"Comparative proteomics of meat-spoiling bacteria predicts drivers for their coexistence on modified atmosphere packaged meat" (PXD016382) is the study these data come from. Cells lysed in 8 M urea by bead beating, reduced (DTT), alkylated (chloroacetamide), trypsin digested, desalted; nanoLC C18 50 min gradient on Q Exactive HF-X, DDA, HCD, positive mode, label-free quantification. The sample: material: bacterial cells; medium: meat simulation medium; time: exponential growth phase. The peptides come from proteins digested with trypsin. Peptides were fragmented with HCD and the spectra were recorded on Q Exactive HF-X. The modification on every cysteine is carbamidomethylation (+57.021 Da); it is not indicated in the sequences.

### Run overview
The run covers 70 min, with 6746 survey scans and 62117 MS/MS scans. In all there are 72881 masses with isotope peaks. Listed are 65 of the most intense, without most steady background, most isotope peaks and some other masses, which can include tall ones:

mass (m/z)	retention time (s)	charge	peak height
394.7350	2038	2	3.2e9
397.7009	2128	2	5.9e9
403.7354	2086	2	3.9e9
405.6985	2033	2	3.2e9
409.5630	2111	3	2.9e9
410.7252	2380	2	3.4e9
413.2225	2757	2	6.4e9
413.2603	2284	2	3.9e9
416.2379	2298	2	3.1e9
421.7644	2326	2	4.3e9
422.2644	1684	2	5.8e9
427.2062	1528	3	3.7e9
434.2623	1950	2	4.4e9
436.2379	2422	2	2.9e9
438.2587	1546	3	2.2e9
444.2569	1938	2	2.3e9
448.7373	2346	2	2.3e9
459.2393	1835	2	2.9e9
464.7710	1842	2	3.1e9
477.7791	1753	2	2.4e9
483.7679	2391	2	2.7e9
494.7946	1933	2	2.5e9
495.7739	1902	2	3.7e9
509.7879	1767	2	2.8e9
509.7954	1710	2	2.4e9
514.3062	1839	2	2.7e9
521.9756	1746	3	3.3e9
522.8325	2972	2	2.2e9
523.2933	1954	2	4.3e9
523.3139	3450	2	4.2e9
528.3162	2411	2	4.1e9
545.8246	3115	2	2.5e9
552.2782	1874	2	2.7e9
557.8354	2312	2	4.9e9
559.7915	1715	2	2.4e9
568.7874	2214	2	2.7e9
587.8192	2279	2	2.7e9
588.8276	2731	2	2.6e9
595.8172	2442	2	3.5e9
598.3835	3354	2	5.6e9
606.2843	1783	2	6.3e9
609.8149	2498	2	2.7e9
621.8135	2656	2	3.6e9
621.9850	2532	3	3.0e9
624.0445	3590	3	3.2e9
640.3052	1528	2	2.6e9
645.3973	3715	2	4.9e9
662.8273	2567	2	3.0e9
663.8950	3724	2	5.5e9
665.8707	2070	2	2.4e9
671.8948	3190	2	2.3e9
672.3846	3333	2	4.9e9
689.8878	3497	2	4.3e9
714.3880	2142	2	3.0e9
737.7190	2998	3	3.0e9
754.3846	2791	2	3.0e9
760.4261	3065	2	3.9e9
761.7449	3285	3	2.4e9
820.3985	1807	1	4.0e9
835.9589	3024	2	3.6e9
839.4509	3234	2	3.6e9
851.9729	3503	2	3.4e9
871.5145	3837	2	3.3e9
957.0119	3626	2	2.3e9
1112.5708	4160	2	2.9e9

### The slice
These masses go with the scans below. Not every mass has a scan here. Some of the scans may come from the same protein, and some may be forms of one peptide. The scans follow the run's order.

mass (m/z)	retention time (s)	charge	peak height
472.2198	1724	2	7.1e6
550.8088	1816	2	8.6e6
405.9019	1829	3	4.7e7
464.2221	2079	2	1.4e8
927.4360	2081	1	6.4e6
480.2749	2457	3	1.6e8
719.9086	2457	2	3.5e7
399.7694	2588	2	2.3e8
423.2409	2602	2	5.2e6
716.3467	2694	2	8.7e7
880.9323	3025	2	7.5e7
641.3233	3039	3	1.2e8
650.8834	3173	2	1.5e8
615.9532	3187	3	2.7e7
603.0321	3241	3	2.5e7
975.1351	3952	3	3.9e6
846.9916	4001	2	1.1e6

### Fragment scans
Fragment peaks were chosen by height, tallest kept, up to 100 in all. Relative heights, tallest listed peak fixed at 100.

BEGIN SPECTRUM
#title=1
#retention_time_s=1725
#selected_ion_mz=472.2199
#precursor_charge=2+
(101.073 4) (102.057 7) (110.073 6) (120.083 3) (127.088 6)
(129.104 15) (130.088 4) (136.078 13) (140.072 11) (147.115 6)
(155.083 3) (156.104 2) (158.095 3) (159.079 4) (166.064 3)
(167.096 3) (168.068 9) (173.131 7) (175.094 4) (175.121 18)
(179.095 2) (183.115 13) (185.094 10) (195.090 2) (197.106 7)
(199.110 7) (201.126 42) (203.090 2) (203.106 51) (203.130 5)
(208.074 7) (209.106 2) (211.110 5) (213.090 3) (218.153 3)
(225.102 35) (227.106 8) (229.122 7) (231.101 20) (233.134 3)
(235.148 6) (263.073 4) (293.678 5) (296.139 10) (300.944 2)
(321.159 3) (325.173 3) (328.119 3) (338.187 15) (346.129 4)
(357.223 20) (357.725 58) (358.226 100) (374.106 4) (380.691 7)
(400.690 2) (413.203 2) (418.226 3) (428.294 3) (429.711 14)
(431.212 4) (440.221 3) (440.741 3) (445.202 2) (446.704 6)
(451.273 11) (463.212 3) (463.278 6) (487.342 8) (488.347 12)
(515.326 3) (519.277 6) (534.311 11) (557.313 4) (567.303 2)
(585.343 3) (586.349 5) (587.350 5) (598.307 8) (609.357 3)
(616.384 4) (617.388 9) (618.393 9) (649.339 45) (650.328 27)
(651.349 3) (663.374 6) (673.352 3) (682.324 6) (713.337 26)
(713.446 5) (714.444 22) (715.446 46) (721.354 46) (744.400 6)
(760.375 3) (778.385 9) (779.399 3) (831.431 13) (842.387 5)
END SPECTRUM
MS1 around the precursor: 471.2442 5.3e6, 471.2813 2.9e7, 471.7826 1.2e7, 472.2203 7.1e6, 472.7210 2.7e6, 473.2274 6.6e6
Marked peaks:
| m/z | ion |
|---|---|
| 175.12 | y1 +R |
| 338.19 | y2 +Y |
| 451.27 | y3 +I |
| 598.31 | y4 +M(+15.99) |
| 713.34 | y5 +D |
| 842.39 | y6 +E |
| 231.10 | b2 +TE |
| 346.13 | b3 +D |
| 158.10 | y1-NH3 |
| 321.16 | y2-NH3 |
| 534.31 | y4-CH4SO |
| 649.34 | y5-CH4SO |
| 778.39 | y6-CH4SO |
| 213.09 | b2-H2O |
| 328.12 | b3-H2O |
| 203.11 | a2 |
| 440.22 | prec-CH4SO²⁺ |
| 463.21 | prec-H2O²⁺ |
| 102.06 | Imm-E |
| 136.08 | Imm-Y |
Top hit: TEDM(+15.99)IYR
Probability: 0.99
Further peaks fit a co-eluting peptide: ISNDSPIAK, charge 2, m/z 472.76; its peaks: y1 147.12, b2 201.13, y2 218.15, y4 428.29, y5 515.33, y7 744.40, y8 831.43

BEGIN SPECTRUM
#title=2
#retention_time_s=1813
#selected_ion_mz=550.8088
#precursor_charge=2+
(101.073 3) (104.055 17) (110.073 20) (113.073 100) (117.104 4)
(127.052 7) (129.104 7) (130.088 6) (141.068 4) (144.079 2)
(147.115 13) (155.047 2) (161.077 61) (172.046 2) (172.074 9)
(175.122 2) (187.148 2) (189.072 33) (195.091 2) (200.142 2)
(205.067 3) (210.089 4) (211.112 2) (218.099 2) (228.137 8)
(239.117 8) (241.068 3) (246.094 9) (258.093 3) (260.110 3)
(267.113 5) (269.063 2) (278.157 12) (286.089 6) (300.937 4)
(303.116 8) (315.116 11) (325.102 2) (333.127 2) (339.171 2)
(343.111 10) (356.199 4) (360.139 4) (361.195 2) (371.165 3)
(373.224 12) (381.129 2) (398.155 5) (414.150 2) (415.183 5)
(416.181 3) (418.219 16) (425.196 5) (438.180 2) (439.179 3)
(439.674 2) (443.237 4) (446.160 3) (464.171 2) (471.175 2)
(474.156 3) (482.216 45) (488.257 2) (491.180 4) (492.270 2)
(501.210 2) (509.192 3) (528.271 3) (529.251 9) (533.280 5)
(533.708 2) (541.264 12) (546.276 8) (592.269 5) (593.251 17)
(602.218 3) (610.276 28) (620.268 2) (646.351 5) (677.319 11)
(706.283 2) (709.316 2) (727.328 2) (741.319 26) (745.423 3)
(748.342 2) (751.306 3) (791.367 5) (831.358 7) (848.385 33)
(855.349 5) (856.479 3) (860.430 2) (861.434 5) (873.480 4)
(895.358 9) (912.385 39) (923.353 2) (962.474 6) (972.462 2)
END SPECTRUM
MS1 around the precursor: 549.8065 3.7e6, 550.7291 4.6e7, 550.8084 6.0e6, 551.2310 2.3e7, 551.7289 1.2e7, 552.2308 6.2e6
Marked peaks:
| m/z | ion |
|---|---|
| 147.12 | y1 +K |
| 646.35 | y6 |
| 745.42 | y7 +V |
| 873.48 | y8 +Q |
| 228.14 | b2 +VQ |
| 356.20 | b3 +Q |
| 129.10 | y1-H2O |
| 130.09 | y1-NH3 |
| 492.27 | y9-H2O²⁺ |
| 211.11 | b2-NH3 |
| 339.17 | b3-NH3 |
| 200.14 | a2 |
| 101.07 | Imm-Q |
Top hit: VQQVLN(+0.98)AAEK
Probability: 0.30

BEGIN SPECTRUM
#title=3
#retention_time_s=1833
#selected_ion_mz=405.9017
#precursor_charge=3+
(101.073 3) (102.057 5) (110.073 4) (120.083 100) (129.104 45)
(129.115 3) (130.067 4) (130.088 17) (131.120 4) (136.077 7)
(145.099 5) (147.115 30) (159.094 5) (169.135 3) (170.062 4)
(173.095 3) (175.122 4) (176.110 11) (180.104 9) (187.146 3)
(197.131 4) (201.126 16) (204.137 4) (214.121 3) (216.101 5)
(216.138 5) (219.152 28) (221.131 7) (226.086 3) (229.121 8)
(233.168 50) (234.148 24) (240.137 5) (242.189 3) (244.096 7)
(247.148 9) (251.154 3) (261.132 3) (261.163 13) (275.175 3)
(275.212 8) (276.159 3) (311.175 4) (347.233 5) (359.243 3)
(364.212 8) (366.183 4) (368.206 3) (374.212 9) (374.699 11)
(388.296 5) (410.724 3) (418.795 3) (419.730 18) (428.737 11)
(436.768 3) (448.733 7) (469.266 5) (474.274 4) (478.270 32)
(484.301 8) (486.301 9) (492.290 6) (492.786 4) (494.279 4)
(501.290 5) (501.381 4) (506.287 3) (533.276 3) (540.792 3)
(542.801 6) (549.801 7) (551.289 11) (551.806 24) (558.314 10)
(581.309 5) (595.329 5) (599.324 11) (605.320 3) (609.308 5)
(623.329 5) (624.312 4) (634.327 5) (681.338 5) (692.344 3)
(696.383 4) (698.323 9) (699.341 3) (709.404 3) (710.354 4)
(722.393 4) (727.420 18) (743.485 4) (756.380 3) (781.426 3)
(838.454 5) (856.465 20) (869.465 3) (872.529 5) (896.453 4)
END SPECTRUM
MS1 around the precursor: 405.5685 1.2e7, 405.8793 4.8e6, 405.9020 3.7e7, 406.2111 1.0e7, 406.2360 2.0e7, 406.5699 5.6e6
Marked peaks:
| m/z | ion |
|---|---|
| 147.12 | y1 +K |
| 234.15 | y2 +S |
| 347.23 | y3 +I |
| 599.32 | y5 +DH |
| 727.42 | y6 +K |
| 364.21 | y6²⁺ |
| 856.47 | y7 +E |
| 428.74 | y7²⁺ |
| 478.27 | y8²⁺ +V |
| 551.81 | y9²⁺ +F |
| 368.21 | y9³⁺ |
| 261.16 | b2 +LF |
| 869.47 | b7 |
| 129.10 | y1-H2O |
| 130.09 | y1-NH3 |
| 216.14 | y2-H2O |
| 581.31 | y5-H2O |
| 709.40 | y6-H2O |
| 838.45 | y7-H2O |
| 419.73 | y7-H2O²⁺ |
| 469.27 | y8-H2O²⁺ |
| 542.80 | y9-H2O²⁺ |
| 233.17 | a2 |
| 201.13 | internal IS |
| 219.15 | internal FV-CO |
| 229.12 | internal VE |
| 247.15 | internal FV |
| 251.15 | internal HI |
| 366.18 | internal DHI |
| 494.28 | internal KDHI |
| 102.06 | Imm-E |
| 110.07 | Imm-H |
| 120.08 | Imm-F |
Top hit: LFVEKDHISK
Probability: 0.99

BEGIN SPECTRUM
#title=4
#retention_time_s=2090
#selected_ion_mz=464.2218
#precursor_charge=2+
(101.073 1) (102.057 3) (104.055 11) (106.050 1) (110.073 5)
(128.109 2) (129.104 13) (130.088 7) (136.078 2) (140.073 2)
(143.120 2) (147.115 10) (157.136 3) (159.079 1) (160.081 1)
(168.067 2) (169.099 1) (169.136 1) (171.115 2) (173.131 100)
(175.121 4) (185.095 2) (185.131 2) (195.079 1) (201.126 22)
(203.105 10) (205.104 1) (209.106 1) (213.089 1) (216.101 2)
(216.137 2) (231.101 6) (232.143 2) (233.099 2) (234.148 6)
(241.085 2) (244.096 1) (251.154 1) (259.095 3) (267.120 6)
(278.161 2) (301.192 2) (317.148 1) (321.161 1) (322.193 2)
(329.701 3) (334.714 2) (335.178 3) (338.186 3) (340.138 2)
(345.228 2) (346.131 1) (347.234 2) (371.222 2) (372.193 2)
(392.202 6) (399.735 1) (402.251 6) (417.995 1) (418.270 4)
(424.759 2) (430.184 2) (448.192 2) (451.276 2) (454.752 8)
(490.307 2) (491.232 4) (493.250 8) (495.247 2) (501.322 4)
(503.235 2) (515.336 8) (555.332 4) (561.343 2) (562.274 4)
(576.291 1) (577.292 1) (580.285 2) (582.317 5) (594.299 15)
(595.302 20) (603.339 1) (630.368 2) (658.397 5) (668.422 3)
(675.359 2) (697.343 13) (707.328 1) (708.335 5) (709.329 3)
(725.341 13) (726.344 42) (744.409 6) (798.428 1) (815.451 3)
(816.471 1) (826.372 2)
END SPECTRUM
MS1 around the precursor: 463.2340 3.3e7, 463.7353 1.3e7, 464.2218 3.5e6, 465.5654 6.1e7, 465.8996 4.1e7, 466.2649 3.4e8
Compared with scan 1, the neutral mass is about 16.00 Da lighter. The peaks in common include scan 1's b2, b3, y1, y2 and y3. Moved by the same mass: that scan's y4 to 582.32, y5 to 697.34.
Marked peaks:
| m/z | ion |
|---|---|
| 175.12 | y1 +R |
| 338.19 | y2 +Y |
| 451.28 | y3 +I |
| 582.32 | y4 +M |
| 697.34 | y5 +D |
| 231.10 | b2 +TE |
| 346.13 | b3 +D |
| 321.16 | y2-NH3 |
| 213.09 | b2-H2O |
| 203.11 | a2 |
| 102.06 | Imm-E |
| 104.06 | Imm-M |
| 136.08 | Imm-Y |
Top hit: TEDMIYR
Probability: 0.90
Further peaks fit a co-eluting peptide: SLMTTGGMK, charge 2, m/z 463.23; its peaks: y1 147.12, b2 201.13, y3 335.18, y4 392.20, y5 493.25, y6 594.30, y7 725.34

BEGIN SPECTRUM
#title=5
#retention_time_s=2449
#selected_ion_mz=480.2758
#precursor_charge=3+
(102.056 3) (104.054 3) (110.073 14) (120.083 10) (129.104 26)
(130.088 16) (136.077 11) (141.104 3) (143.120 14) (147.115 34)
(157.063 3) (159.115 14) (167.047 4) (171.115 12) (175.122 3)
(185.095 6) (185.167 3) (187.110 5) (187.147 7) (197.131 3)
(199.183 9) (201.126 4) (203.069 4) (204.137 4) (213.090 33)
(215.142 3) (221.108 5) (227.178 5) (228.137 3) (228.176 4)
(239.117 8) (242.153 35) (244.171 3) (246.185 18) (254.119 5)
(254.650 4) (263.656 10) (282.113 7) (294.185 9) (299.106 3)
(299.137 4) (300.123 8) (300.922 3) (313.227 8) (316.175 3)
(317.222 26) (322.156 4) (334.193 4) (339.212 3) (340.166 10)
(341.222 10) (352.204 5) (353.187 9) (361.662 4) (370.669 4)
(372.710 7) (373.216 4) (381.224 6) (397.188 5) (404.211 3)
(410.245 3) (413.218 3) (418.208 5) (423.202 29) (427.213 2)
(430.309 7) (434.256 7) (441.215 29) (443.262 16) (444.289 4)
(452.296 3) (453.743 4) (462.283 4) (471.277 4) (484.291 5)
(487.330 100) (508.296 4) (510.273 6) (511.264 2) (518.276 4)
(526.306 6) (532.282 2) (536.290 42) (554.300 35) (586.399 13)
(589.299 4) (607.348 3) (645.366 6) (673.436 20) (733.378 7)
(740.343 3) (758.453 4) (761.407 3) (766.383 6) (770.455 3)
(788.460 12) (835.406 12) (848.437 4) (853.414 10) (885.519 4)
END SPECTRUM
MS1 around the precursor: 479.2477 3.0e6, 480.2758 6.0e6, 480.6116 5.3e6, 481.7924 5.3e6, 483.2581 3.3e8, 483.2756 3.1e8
Marked peaks:
| m/z | ion |
|---|---|
| 147.12 | y1 +K |
| 246.19 | y2 +V |
| 317.22 | y3 +A |
| 159.12 | y3²⁺ |
| 430.31 | y4 +I |
| 487.33 | y5 +G |
| 244.17 | y5²⁺ |
| 586.40 | y6 +V |
| 673.44 | y7 +S |
| 788.46 | y8 +D |
| 885.52 | y9 +P |
| 443.26 | y9²⁺ |
| 340.17 | b3 +TTH |
| 441.22 | b4 +T |
| 554.30 | b5 +I |
| 766.38 | b7 +PD |
| 853.41 | b8 +S |
| 427.21 | b8²⁺ |
| 129.10 | y1-H2O |
| 130.09 | y1-NH3 |
| 770.46 | y8-H2O |
| 434.26 | y9-H2O²⁺ |
| 185.10 | b2-H2O |
| 322.16 | b3-H2O |
| 423.20 | b4-H2O |
| 536.29 | b5-H2O |
| 835.41 | b8-H2O |
| 418.21 | b8-H2O²⁺ |
| 413.22 | a4 |
| 526.31 | a5 |
| 143.12 | internal GI-CO |
| 171.12 | internal GI |
| 187.11 | internal SV |
| 187.15 | internal TI-CO |
| 197.13 | internal TI-H2O |
| 203.07 | internal DS |
| 213.09 | internal PD |
| 215.14 | internal TI |
| 221.11 | internal TH-H2O |
| 239.12 | internal TH |
| 242.15 | internal GIA |
| 282.11 | internal PDS-H2O |
| 300.12 | internal PDS |
| 334.19 | internal HTI-H2O |
| 341.22 | internal VGIA |
| 352.20 | internal HTI |
| 110.07 | Imm-H |
Top hit: TTHTIPDSVGIAVK
Probability: 0.99

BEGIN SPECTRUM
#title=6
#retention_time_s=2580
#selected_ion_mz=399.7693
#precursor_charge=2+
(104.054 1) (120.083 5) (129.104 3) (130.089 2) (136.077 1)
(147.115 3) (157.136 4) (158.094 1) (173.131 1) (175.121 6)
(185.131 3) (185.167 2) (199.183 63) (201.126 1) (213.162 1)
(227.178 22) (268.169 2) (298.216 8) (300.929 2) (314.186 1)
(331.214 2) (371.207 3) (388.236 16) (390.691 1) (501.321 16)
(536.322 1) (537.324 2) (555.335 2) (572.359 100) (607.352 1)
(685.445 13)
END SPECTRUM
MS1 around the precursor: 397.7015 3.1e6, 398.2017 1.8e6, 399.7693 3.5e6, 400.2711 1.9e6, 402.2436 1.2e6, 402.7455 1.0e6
Marked peaks:
| m/z | ion |
|---|---|
| 175.12 | y1 +R |
| 331.21 | y3 +GV |
| 388.24 | y4 +G |
| 501.32 | y5 +L |
| 572.36 | y6 +A |
| 685.45 | y7 +I |
| 227.18 | b2 +II |
| 298.22 | b3 +A |
| 158.09 | y1-NH3 |
| 314.19 | y3-NH3 |
| 371.21 | y4-NH3 |
| 555.34 | y6-NH3 |
| 199.18 | a2 |
| 157.14 | internal IA-CO |
| 185.13 | internal IA |
Top hit: IIALGGVR
Probability: 0.99

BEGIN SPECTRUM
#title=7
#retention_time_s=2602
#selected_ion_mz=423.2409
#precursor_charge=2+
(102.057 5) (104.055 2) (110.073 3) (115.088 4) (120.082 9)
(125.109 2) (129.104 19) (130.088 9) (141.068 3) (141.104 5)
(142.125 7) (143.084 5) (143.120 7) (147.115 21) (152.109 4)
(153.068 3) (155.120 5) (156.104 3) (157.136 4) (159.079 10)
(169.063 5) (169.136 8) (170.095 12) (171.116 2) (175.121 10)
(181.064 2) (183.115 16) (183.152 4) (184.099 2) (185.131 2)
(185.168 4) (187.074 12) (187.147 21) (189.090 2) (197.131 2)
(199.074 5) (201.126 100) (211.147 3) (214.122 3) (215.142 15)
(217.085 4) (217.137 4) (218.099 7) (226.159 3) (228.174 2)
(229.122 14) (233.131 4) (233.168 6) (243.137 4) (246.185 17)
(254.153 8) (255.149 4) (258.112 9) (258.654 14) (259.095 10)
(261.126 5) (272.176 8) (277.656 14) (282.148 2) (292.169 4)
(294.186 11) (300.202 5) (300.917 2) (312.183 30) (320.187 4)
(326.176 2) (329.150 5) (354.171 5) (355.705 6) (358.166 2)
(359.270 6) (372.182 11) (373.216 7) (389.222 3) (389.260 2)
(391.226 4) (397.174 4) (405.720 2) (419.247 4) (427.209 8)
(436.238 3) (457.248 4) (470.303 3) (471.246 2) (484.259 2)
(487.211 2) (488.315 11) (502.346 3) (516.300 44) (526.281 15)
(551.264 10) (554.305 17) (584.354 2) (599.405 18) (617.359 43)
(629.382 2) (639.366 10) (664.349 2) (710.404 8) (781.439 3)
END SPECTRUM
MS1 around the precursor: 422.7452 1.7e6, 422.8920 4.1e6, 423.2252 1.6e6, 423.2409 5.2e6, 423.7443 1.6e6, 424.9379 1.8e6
Marked peaks:
| m/z | ion |
|---|---|
| 147.12 | y1 +K |
| 246.19 | y2 +V |
| 359.27 | y3 +I |
| 488.32 | y4 +E |
| 617.36 | y5 +E |
| 229.12 | b2 +DL |
| 358.17 | b3 +E |
| 487.21 | b4 +E |
| 129.10 | y1-H2O |
| 130.09 | y1-NH3 |
| 228.17 | y2-H2O |
| 470.30 | y4-H2O |
| 201.13 | a2 |
| 354.17 | internal LEE-H2O |
| 372.18 | internal LEE |
| 102.06 | Imm-E |
Top hit: DLEEIVK
Probability: 0.99
Further peaks fit a co-eluting peptide: EGIDAAALVDHR, charge 3, m/z 422.89; its peaks: y1 175.12, b2 187.07, y2 312.18, y3 427.21, y4 526.28, y5 639.37, y6 710.40, y7 781.44

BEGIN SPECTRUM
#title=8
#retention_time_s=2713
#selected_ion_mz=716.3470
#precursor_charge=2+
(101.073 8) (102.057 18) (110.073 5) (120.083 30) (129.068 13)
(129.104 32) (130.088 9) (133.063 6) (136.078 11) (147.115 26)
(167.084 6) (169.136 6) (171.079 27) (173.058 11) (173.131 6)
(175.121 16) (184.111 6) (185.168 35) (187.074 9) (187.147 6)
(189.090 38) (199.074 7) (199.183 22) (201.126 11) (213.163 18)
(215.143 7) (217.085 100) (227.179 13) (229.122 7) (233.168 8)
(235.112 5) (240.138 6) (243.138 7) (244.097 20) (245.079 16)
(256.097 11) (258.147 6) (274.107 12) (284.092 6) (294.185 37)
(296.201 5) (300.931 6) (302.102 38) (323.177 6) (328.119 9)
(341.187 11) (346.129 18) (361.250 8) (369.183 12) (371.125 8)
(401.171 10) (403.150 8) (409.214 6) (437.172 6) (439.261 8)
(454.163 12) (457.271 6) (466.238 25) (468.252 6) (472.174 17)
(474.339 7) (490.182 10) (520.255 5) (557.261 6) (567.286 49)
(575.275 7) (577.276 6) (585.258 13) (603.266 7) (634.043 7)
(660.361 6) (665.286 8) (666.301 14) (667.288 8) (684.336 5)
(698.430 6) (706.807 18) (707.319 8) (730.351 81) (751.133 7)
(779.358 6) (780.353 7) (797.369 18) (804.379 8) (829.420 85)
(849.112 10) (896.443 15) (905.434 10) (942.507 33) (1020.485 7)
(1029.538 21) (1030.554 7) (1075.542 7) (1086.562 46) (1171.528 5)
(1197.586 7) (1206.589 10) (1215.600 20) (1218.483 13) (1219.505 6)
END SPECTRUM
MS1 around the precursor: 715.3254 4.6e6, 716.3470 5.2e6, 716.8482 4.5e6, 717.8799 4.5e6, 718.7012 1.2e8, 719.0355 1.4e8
Marked peaks:
| m/z | ion |
|---|---|
| 147.12 | y1 +K |
| 294.19 | y2 +F |
| 409.21 | y3 +D |
| 466.24 | y4 +G |
| 567.29 | y5 +T |
| 730.35 | y6 +Y |
| 829.42 | y7 +V |
| 942.51 | y8 +I |
| 1029.54 | y9 +S |
| 1086.56 | y10 +G |
| 1215.60 | y11 +E |
| 217.09 | b2 +TD |
| 346.13 | b3 +E |
| 403.15 | b4 +G |
| 490.18 | b5 +S |
| 603.27 | b6 +I |
| 129.10 | y1-H2O |
| 130.09 | y1-NH3 |
| 1197.59 | y11-H2O |
| 199.07 | b2-H2O |
| 328.12 | b3-H2O |
| 472.17 | b5-H2O |
| 585.26 | b6-H2O |
| 684.34 | b7-H2O |
| 189.09 | a2 |
| 575.28 | a6 |
| 173.06 | internal GD |
| 173.13 | internal SI-CO |
| 185.17 | internal IV-CO |
| 187.07 | internal EG |
| 201.13 | internal SI |
| 213.16 | internal IV |
| 240.14 | internal GSI-H2O |
| 245.08 | internal DE |
| 256.10 | internal EGS-H2O |
| 258.15 | internal GSI |
| 274.11 | internal EGS |
| 284.09 | internal DEG-H2O |
| 302.10 | internal DEG |
| 437.17 | internal YTGD |
| 102.06 | Imm-E |
| 120.08 | Imm-F |
| 136.08 | Imm-Y |
Top hit: TDEGSIVYTGDFK
Probability: 0.99

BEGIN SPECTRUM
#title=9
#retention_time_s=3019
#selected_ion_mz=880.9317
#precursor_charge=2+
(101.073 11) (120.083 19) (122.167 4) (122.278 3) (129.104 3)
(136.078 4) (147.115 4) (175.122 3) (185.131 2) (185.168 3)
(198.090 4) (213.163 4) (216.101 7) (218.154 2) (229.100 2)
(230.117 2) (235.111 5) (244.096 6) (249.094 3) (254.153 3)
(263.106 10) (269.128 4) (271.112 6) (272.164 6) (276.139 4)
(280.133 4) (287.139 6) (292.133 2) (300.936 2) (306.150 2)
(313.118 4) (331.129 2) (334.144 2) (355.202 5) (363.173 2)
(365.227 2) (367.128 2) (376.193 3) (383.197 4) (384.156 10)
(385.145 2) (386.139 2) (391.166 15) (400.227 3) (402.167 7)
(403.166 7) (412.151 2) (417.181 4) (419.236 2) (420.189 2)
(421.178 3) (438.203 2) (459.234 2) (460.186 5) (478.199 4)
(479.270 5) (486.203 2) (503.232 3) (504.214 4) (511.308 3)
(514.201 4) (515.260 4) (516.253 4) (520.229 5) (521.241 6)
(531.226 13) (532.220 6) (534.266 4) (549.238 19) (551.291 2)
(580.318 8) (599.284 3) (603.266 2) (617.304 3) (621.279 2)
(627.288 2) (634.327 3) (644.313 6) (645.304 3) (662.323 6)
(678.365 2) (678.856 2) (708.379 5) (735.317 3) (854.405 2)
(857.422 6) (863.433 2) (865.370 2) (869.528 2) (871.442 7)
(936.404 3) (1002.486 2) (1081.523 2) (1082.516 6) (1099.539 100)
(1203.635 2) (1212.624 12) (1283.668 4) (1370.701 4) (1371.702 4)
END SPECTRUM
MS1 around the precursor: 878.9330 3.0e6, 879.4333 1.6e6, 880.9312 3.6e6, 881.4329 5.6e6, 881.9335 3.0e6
Marked peaks:
| m/z | ion |
|---|---|
| 147.12 | y1 +K |
| 218.15 | y2 +A |
| 365.23 | y3 +F |
| 479.27 | y4 +N |
| 580.32 | y5 +T |
| 708.38 | y6 +Q |
| 871.44 | y7 +Y |
| 1002.49 | y8 +M |
| 1099.54 | y9 +P |
| 1212.62 | y10 +I |
| 1283.67 | y11 +A |
| 1370.70 | y12 +S |
| 263.11 | b2 +FD |
| 391.17 | b3 +Q |
| 478.20 | b4 +S |
| 549.24 | b5 +A |
| 662.32 | b6 +I |
| 129.10 | y1-H2O |
| 1081.52 | y9-H2O |
| 1082.52 | y9-NH3 |
| 460.19 | b4-H2O |
| 531.23 | b5-H2O |
| 644.31 | b6-H2O |
| 235.11 | a2 |
| 363.17 | a3 |
| 521.24 | a5 |
| 634.33 | a6 |
| 185.13 | internal AI |
| 198.09 | internal QS-H2O |
| 216.10 | internal QS |
| 230.12 | internal QT |
| 244.10 | internal DQ |
| 254.15 | internal SAI-H2O |
| 269.13 | internal QSA-H2O |
| 272.16 | internal SAI |
| 287.14 | internal QSA |
| 292.13 | internal YQ |
| 313.12 | internal DQS-H2O |
| 331.13 | internal DQS |
| 400.23 | internal QSAI |
| 402.17 | internal DQSA |
| 520.23 | internal PMYQ |
| 621.28 | internal PMYQT |
| 101.07 | Imm-Q |
| 120.08 | Imm-F |
| 136.08 | Imm-Y |
| 1371.70 | y12 M+1 |
Top hit: FDQSAIPMYQTNFAK
Probability: 0.99

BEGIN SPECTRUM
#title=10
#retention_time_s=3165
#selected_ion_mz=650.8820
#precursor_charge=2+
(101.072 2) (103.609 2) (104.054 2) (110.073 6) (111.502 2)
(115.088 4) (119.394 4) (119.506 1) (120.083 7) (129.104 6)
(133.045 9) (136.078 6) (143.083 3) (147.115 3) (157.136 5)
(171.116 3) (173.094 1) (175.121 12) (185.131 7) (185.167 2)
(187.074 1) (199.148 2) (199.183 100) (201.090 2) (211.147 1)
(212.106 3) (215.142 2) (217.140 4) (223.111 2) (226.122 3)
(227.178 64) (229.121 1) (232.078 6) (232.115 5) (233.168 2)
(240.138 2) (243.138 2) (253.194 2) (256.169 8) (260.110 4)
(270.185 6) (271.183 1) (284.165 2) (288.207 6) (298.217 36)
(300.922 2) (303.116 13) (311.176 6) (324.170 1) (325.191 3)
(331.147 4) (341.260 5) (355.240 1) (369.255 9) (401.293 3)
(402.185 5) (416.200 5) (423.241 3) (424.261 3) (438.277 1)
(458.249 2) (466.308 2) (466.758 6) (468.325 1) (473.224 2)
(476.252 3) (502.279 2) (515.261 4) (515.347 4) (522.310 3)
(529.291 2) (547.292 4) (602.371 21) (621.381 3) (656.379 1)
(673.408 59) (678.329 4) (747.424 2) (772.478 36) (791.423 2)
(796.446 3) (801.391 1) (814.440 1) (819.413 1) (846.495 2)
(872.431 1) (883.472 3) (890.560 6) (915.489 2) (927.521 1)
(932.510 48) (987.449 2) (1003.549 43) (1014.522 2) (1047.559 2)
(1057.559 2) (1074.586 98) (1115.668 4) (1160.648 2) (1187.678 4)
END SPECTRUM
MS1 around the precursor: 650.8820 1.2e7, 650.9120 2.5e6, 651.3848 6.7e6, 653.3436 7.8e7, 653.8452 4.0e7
Marked peaks:
| m/z | ion |
|---|---|
| 175.12 | y1 +R |
| 288.21 | y2 +L |
| 401.29 | y3 +I |
| 602.37 | y5 +SN |
| 673.41 | y6 +A |
| 772.48 | y7 +V |
| 932.51 | y8 +C |
| 466.76 | y8²⁺ |
| 1003.55 | y9 +A |
| 502.28 | y9²⁺ |
| 1074.59 | y10 +A |
| 1187.68 | y11 +I |
| 227.18 | b2 +II |
| 298.22 | b3 +A |
| 369.26 | b4 +A |
| 529.29 | b5 +C |
| 271.18 | y2-NH3 |
| 656.38 | y6-NH3 |
| 915.49 | y8-NH3 |
| 458.25 | y8-NH3²⁺ |
| 1057.56 | y10-NH3 |
| 199.18 | a2 |
| 341.26 | a4 |
| 115.09 | internal AA-CO |
| 143.08 | internal AA |
| 157.14 | internal IA-CO |
| 171.12 | internal VA |
| 185.13 | internal IA |
| 232.08 | internal AC |
| 232.12 | internal CV-CO |
| 256.17 | internal IAA |
| 260.11 | internal CV |
| 303.12 | internal AAC |
| 331.15 | internal ACV |
| 402.19 | internal AACV |
| 416.20 | internal IAAC |
| 133.05 | Imm-C(cam) |
Top hit: IIAACVASNILR
Probability: 0.99

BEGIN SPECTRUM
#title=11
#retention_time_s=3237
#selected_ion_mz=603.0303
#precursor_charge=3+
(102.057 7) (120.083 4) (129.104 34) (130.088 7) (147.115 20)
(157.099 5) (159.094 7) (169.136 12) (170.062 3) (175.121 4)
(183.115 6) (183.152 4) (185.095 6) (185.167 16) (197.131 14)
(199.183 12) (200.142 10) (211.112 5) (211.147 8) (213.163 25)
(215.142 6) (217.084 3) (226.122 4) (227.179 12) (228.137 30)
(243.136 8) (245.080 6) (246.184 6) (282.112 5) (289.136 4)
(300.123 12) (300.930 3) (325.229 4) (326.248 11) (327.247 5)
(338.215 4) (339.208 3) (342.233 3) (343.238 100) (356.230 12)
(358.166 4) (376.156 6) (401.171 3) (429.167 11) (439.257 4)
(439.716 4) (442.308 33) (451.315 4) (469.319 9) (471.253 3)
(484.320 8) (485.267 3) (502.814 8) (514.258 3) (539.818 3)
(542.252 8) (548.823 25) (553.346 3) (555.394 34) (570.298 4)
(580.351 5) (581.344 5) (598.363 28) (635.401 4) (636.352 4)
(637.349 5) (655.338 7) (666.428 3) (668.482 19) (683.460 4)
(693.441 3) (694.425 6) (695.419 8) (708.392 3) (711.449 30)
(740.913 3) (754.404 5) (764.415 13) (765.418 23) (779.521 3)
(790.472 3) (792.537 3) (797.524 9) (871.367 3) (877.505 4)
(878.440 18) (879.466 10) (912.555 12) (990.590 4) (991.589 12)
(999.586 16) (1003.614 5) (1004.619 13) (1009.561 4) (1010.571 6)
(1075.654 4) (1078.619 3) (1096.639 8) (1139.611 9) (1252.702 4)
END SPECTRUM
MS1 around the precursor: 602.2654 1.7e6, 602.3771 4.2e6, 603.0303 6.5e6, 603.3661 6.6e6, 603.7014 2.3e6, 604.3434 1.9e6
Marked peaks:
| m/z | ion |
|---|---|
| 147.12 | y1 +K |
| 246.18 | y2 +V |
| 343.24 | y3 +P |
| 442.31 | y4 +V |
| 555.39 | y5 +I |
| 668.48 | y6 +L |
| 797.52 | y7 +E |
| 912.56 | y8 +D |
| 999.59 | y9 +S |
| 1096.64 | y10 +P |
| 548.82 | y10²⁺ |
| 790.47 | y14²⁺ |
| 228.14 | b2 +LN |
| 356.23 | b3 +K |
| 469.32 | b4 +I |
| 598.36 | b5 +E |
| 711.45 | b6 +L |
| 1010.57 | b9 +PSD |
| 1139.61 | b10 +E |
| 1252.70 | b11 +L |
| 129.10 | y1-H2O |
| 130.09 | y1-NH3 |
| 325.23 | y3-H2O |
| 1078.62 | y10-H2O |
| 539.82 | y10-H2O²⁺ |
| 211.11 | b2-NH3 |
| 339.21 | b3-NH3 |
| 580.35 | b5-H2O |
| 693.44 | b6-H2O |
| 694.43 | b6-NH3 |
| 200.14 | a2 |
| 157.10 | internal PS-CO |
| 169.14 | internal VP-CO |
| 183.15 | internal LP-CO |
| 185.10 | internal PS |
| 197.13 | internal VP |
| 199.18 | internal LI-CO |
| 211.15 | internal LP |
| 215.14 | internal IE-CO |
| 217.08 | internal DE-CO |
| 227.18 | internal LI |
| 243.14 | internal IE |
| 245.08 | internal DE |
| 282.11 | internal PSD-H2O |
| 300.12 | internal PSD |
| 358.17 | internal DEL |
| 429.17 | internal PSDE |
| 471.25 | internal DELI |
| 484.32 | internal KIEL |
| 542.25 | internal PSDEL |
| 655.34 | internal PSDELI |
| 102.06 | Imm-E |
Top hit: LNKIELPSDELIVPVK
Probability: 0.99
Further peaks fit a co-eluting peptide: IVILGAGYAGLR, charge 2, m/z 601.88; its peaks: y1 175.12, b2 213.16, b3 326.25, y6 636.35, y8 764.42, y9 877.51, y10 990.59

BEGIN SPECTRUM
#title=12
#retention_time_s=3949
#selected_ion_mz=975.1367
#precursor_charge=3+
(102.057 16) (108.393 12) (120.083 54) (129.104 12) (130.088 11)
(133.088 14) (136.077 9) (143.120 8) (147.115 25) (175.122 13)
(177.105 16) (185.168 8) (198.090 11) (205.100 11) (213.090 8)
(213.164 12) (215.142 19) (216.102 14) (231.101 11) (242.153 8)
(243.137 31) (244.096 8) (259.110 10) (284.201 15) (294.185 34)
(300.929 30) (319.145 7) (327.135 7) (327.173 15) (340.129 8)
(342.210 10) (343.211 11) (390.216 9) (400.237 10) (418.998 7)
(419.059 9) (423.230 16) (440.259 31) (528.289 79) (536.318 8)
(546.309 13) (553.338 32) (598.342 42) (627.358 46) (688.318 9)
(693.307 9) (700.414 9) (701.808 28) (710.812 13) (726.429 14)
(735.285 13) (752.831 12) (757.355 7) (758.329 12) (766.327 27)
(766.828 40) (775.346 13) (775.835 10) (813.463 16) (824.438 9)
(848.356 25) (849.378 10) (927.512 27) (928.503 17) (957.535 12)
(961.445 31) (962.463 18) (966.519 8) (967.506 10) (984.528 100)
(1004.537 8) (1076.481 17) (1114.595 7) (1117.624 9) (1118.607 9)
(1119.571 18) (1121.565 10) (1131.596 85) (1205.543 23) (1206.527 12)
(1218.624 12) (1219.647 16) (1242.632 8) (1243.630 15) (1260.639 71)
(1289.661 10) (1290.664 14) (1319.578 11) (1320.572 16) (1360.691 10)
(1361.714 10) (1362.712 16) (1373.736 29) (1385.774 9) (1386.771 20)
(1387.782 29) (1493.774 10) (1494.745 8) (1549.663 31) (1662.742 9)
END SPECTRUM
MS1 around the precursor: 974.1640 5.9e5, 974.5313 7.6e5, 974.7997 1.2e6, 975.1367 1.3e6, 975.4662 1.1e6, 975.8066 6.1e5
Marked peaks:
| m/z | ion |
|---|---|
| 147.12 | y1 +K |
| 294.19 | y2 +F |
| 528.29 | y4 +SF |
| 627.36 | y5 +V |
| 726.43 | y6 +V |
| 813.46 | y7 +S |
| 927.51 | y8 +N |
| 984.53 | y9 +G |
| 1131.60 | y10 +F |
| 1260.64 | y11 +E |
| 1373.74 | y12 +I |
| 205.10 | b2 +GF |
| 735.29 | b6 |
| 961.45 | b8 +II |
| 1076.48 | b9 +D |
| 1319.58 | b11 +EN |
| 710.81 | b12²⁺ +T |
| 1549.66 | b13 +E |
| 775.35 | b13²⁺ |
| 1662.74 | b14 +I |
| 129.10 | y1-H2O |
| 130.09 | y1-NH3 |
| 966.52 | y9-H2O |
| 967.51 | y9-NH3 |
| 1242.63 | y11-H2O |
| 1243.63 | y11-NH3 |
| 701.81 | b12-H2O²⁺ |
| 766.33 | b13-H2O²⁺ |
| 766.83 | b13-NH3²⁺ |
| 177.11 | a2 |
| 198.09 | internal NT-H2O |
| 213.09 | internal TE-H2O |
| 215.14 | internal EI-CO |
| 216.10 | internal NT |
| 231.10 | internal TE |
| 243.14 | internal EI |
| 244.10 | internal EN |
| 319.15 | internal FGN |
| 102.06 | Imm-E |
| 120.08 | Imm-F |
| 136.08 | Imm-Y |
| 1320.57 | b11 M+1 |
Top hit: GFDDYHIIDENTEIEFGNSVVSFFK picked at isotope +1
Probability: 0.99

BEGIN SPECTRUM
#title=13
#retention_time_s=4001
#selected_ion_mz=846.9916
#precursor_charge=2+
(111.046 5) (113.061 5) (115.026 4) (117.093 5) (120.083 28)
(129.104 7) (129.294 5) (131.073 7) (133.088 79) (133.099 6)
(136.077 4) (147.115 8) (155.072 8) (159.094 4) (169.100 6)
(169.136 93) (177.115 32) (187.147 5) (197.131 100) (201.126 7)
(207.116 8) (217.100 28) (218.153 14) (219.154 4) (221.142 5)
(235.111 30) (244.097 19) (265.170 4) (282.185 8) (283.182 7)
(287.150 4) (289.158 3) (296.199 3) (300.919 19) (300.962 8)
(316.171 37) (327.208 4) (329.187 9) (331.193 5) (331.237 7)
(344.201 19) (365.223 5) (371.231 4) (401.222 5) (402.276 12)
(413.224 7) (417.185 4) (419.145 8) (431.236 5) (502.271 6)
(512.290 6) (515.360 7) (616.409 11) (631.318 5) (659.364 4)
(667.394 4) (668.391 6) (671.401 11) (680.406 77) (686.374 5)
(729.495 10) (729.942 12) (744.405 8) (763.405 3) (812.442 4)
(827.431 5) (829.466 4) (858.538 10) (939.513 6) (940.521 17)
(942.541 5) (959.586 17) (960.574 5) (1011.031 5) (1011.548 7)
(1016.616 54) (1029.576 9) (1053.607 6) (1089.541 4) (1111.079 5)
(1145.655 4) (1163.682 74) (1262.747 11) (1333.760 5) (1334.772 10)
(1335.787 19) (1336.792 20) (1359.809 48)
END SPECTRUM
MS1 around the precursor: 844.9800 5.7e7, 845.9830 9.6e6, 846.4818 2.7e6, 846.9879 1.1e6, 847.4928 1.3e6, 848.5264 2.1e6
Marked peaks:
| m/z | ion |
|---|---|
| 147.12 | y1 +K |
| 218.15 | y2 +A |
| 331.24 | y3 +L |
| 402.28 | y4 +A |
| 515.36 | y5 +I |
| 616.41 | y6 +T |
| 729.50 | y7 +L |
| 858.54 | y8 +E |
| 959.59 | y9 +T |
| 1016.62 | y10 +G |
| 1163.68 | y11 +F |
| 1262.75 | y12 +V |
| 1359.81 | y13 +P |
| 680.41 | y13²⁺ |
| 729.94 | y14²⁺ +V |
| 235.11 | b2 +FS |
| 431.24 | b4 +VP |
| 129.10 | y1-H2O |
| 201.13 | y2-NH3 |
| 1145.66 | y11-H2O |
| 671.40 | y13-H2O²⁺ |
| 217.10 | b2-H2O |
| 316.17 | b3-H2O |
| 413.22 | b4-H2O |
| 512.29 | b5-H2O |
| 659.36 | b6-H2O |
| 207.12 | a2 |
| 169.14 | internal VP-CO |
| 197.13 | internal VP |
| 296.20 | internal VPV |
| 344.20 | internal PVF |
| 401.22 | internal PVFG |
| 502.27 | internal PVFGT |
| 631.32 | internal PVFGTE |
| 120.08 | Imm-F |
| 219.15 | y2 M+1 |
Top hit: FSVPVFGTELTIALAK
Probability: 0.99

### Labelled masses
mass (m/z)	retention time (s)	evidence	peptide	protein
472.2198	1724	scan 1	TEDM(+15.99)IYR	rnj
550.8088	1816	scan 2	VQQVLN(+0.98)AAEK (only a guess)	rnj, if the peptide is right
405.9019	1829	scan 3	LFVEKDHISK	rnj
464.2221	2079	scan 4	TEDMIYR	rnj
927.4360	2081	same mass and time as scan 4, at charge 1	TEDMIYR	rnj
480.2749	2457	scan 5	TTHTIPDSVGIAVK	rnj
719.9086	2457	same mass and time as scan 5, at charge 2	TTHTIPDSVGIAVK	rnj
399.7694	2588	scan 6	IIALGGVR	rnj
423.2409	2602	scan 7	DLEEIVK	rnj
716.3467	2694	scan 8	TDEGSIVYTGDFK	rnj
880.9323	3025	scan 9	FDQSAIPMYQTNFAK	rnj
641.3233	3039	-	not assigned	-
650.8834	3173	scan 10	IIAACVASNILR	rnj
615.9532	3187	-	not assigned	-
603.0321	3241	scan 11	LNKIELPSDELIVPVK	rnj
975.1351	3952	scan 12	GFDDYHIIDENTEIEFGNSVVSFFK picked at isotope +1	rnj
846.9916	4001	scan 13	FSVPVFGTELTIALAK	rnj

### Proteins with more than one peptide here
- Scans 1, 3, 4, 5, 6, 7, 8, 9, 10, 11, 12 and 13: 11 peptides of Ribonuclease J (rnj, A0A4R9CHE4). These scans cover residues 6-13, 85-177, 223-234, 255-261, 266-281 and 342-348 of its 560 residues. Scan 2 may belong here too.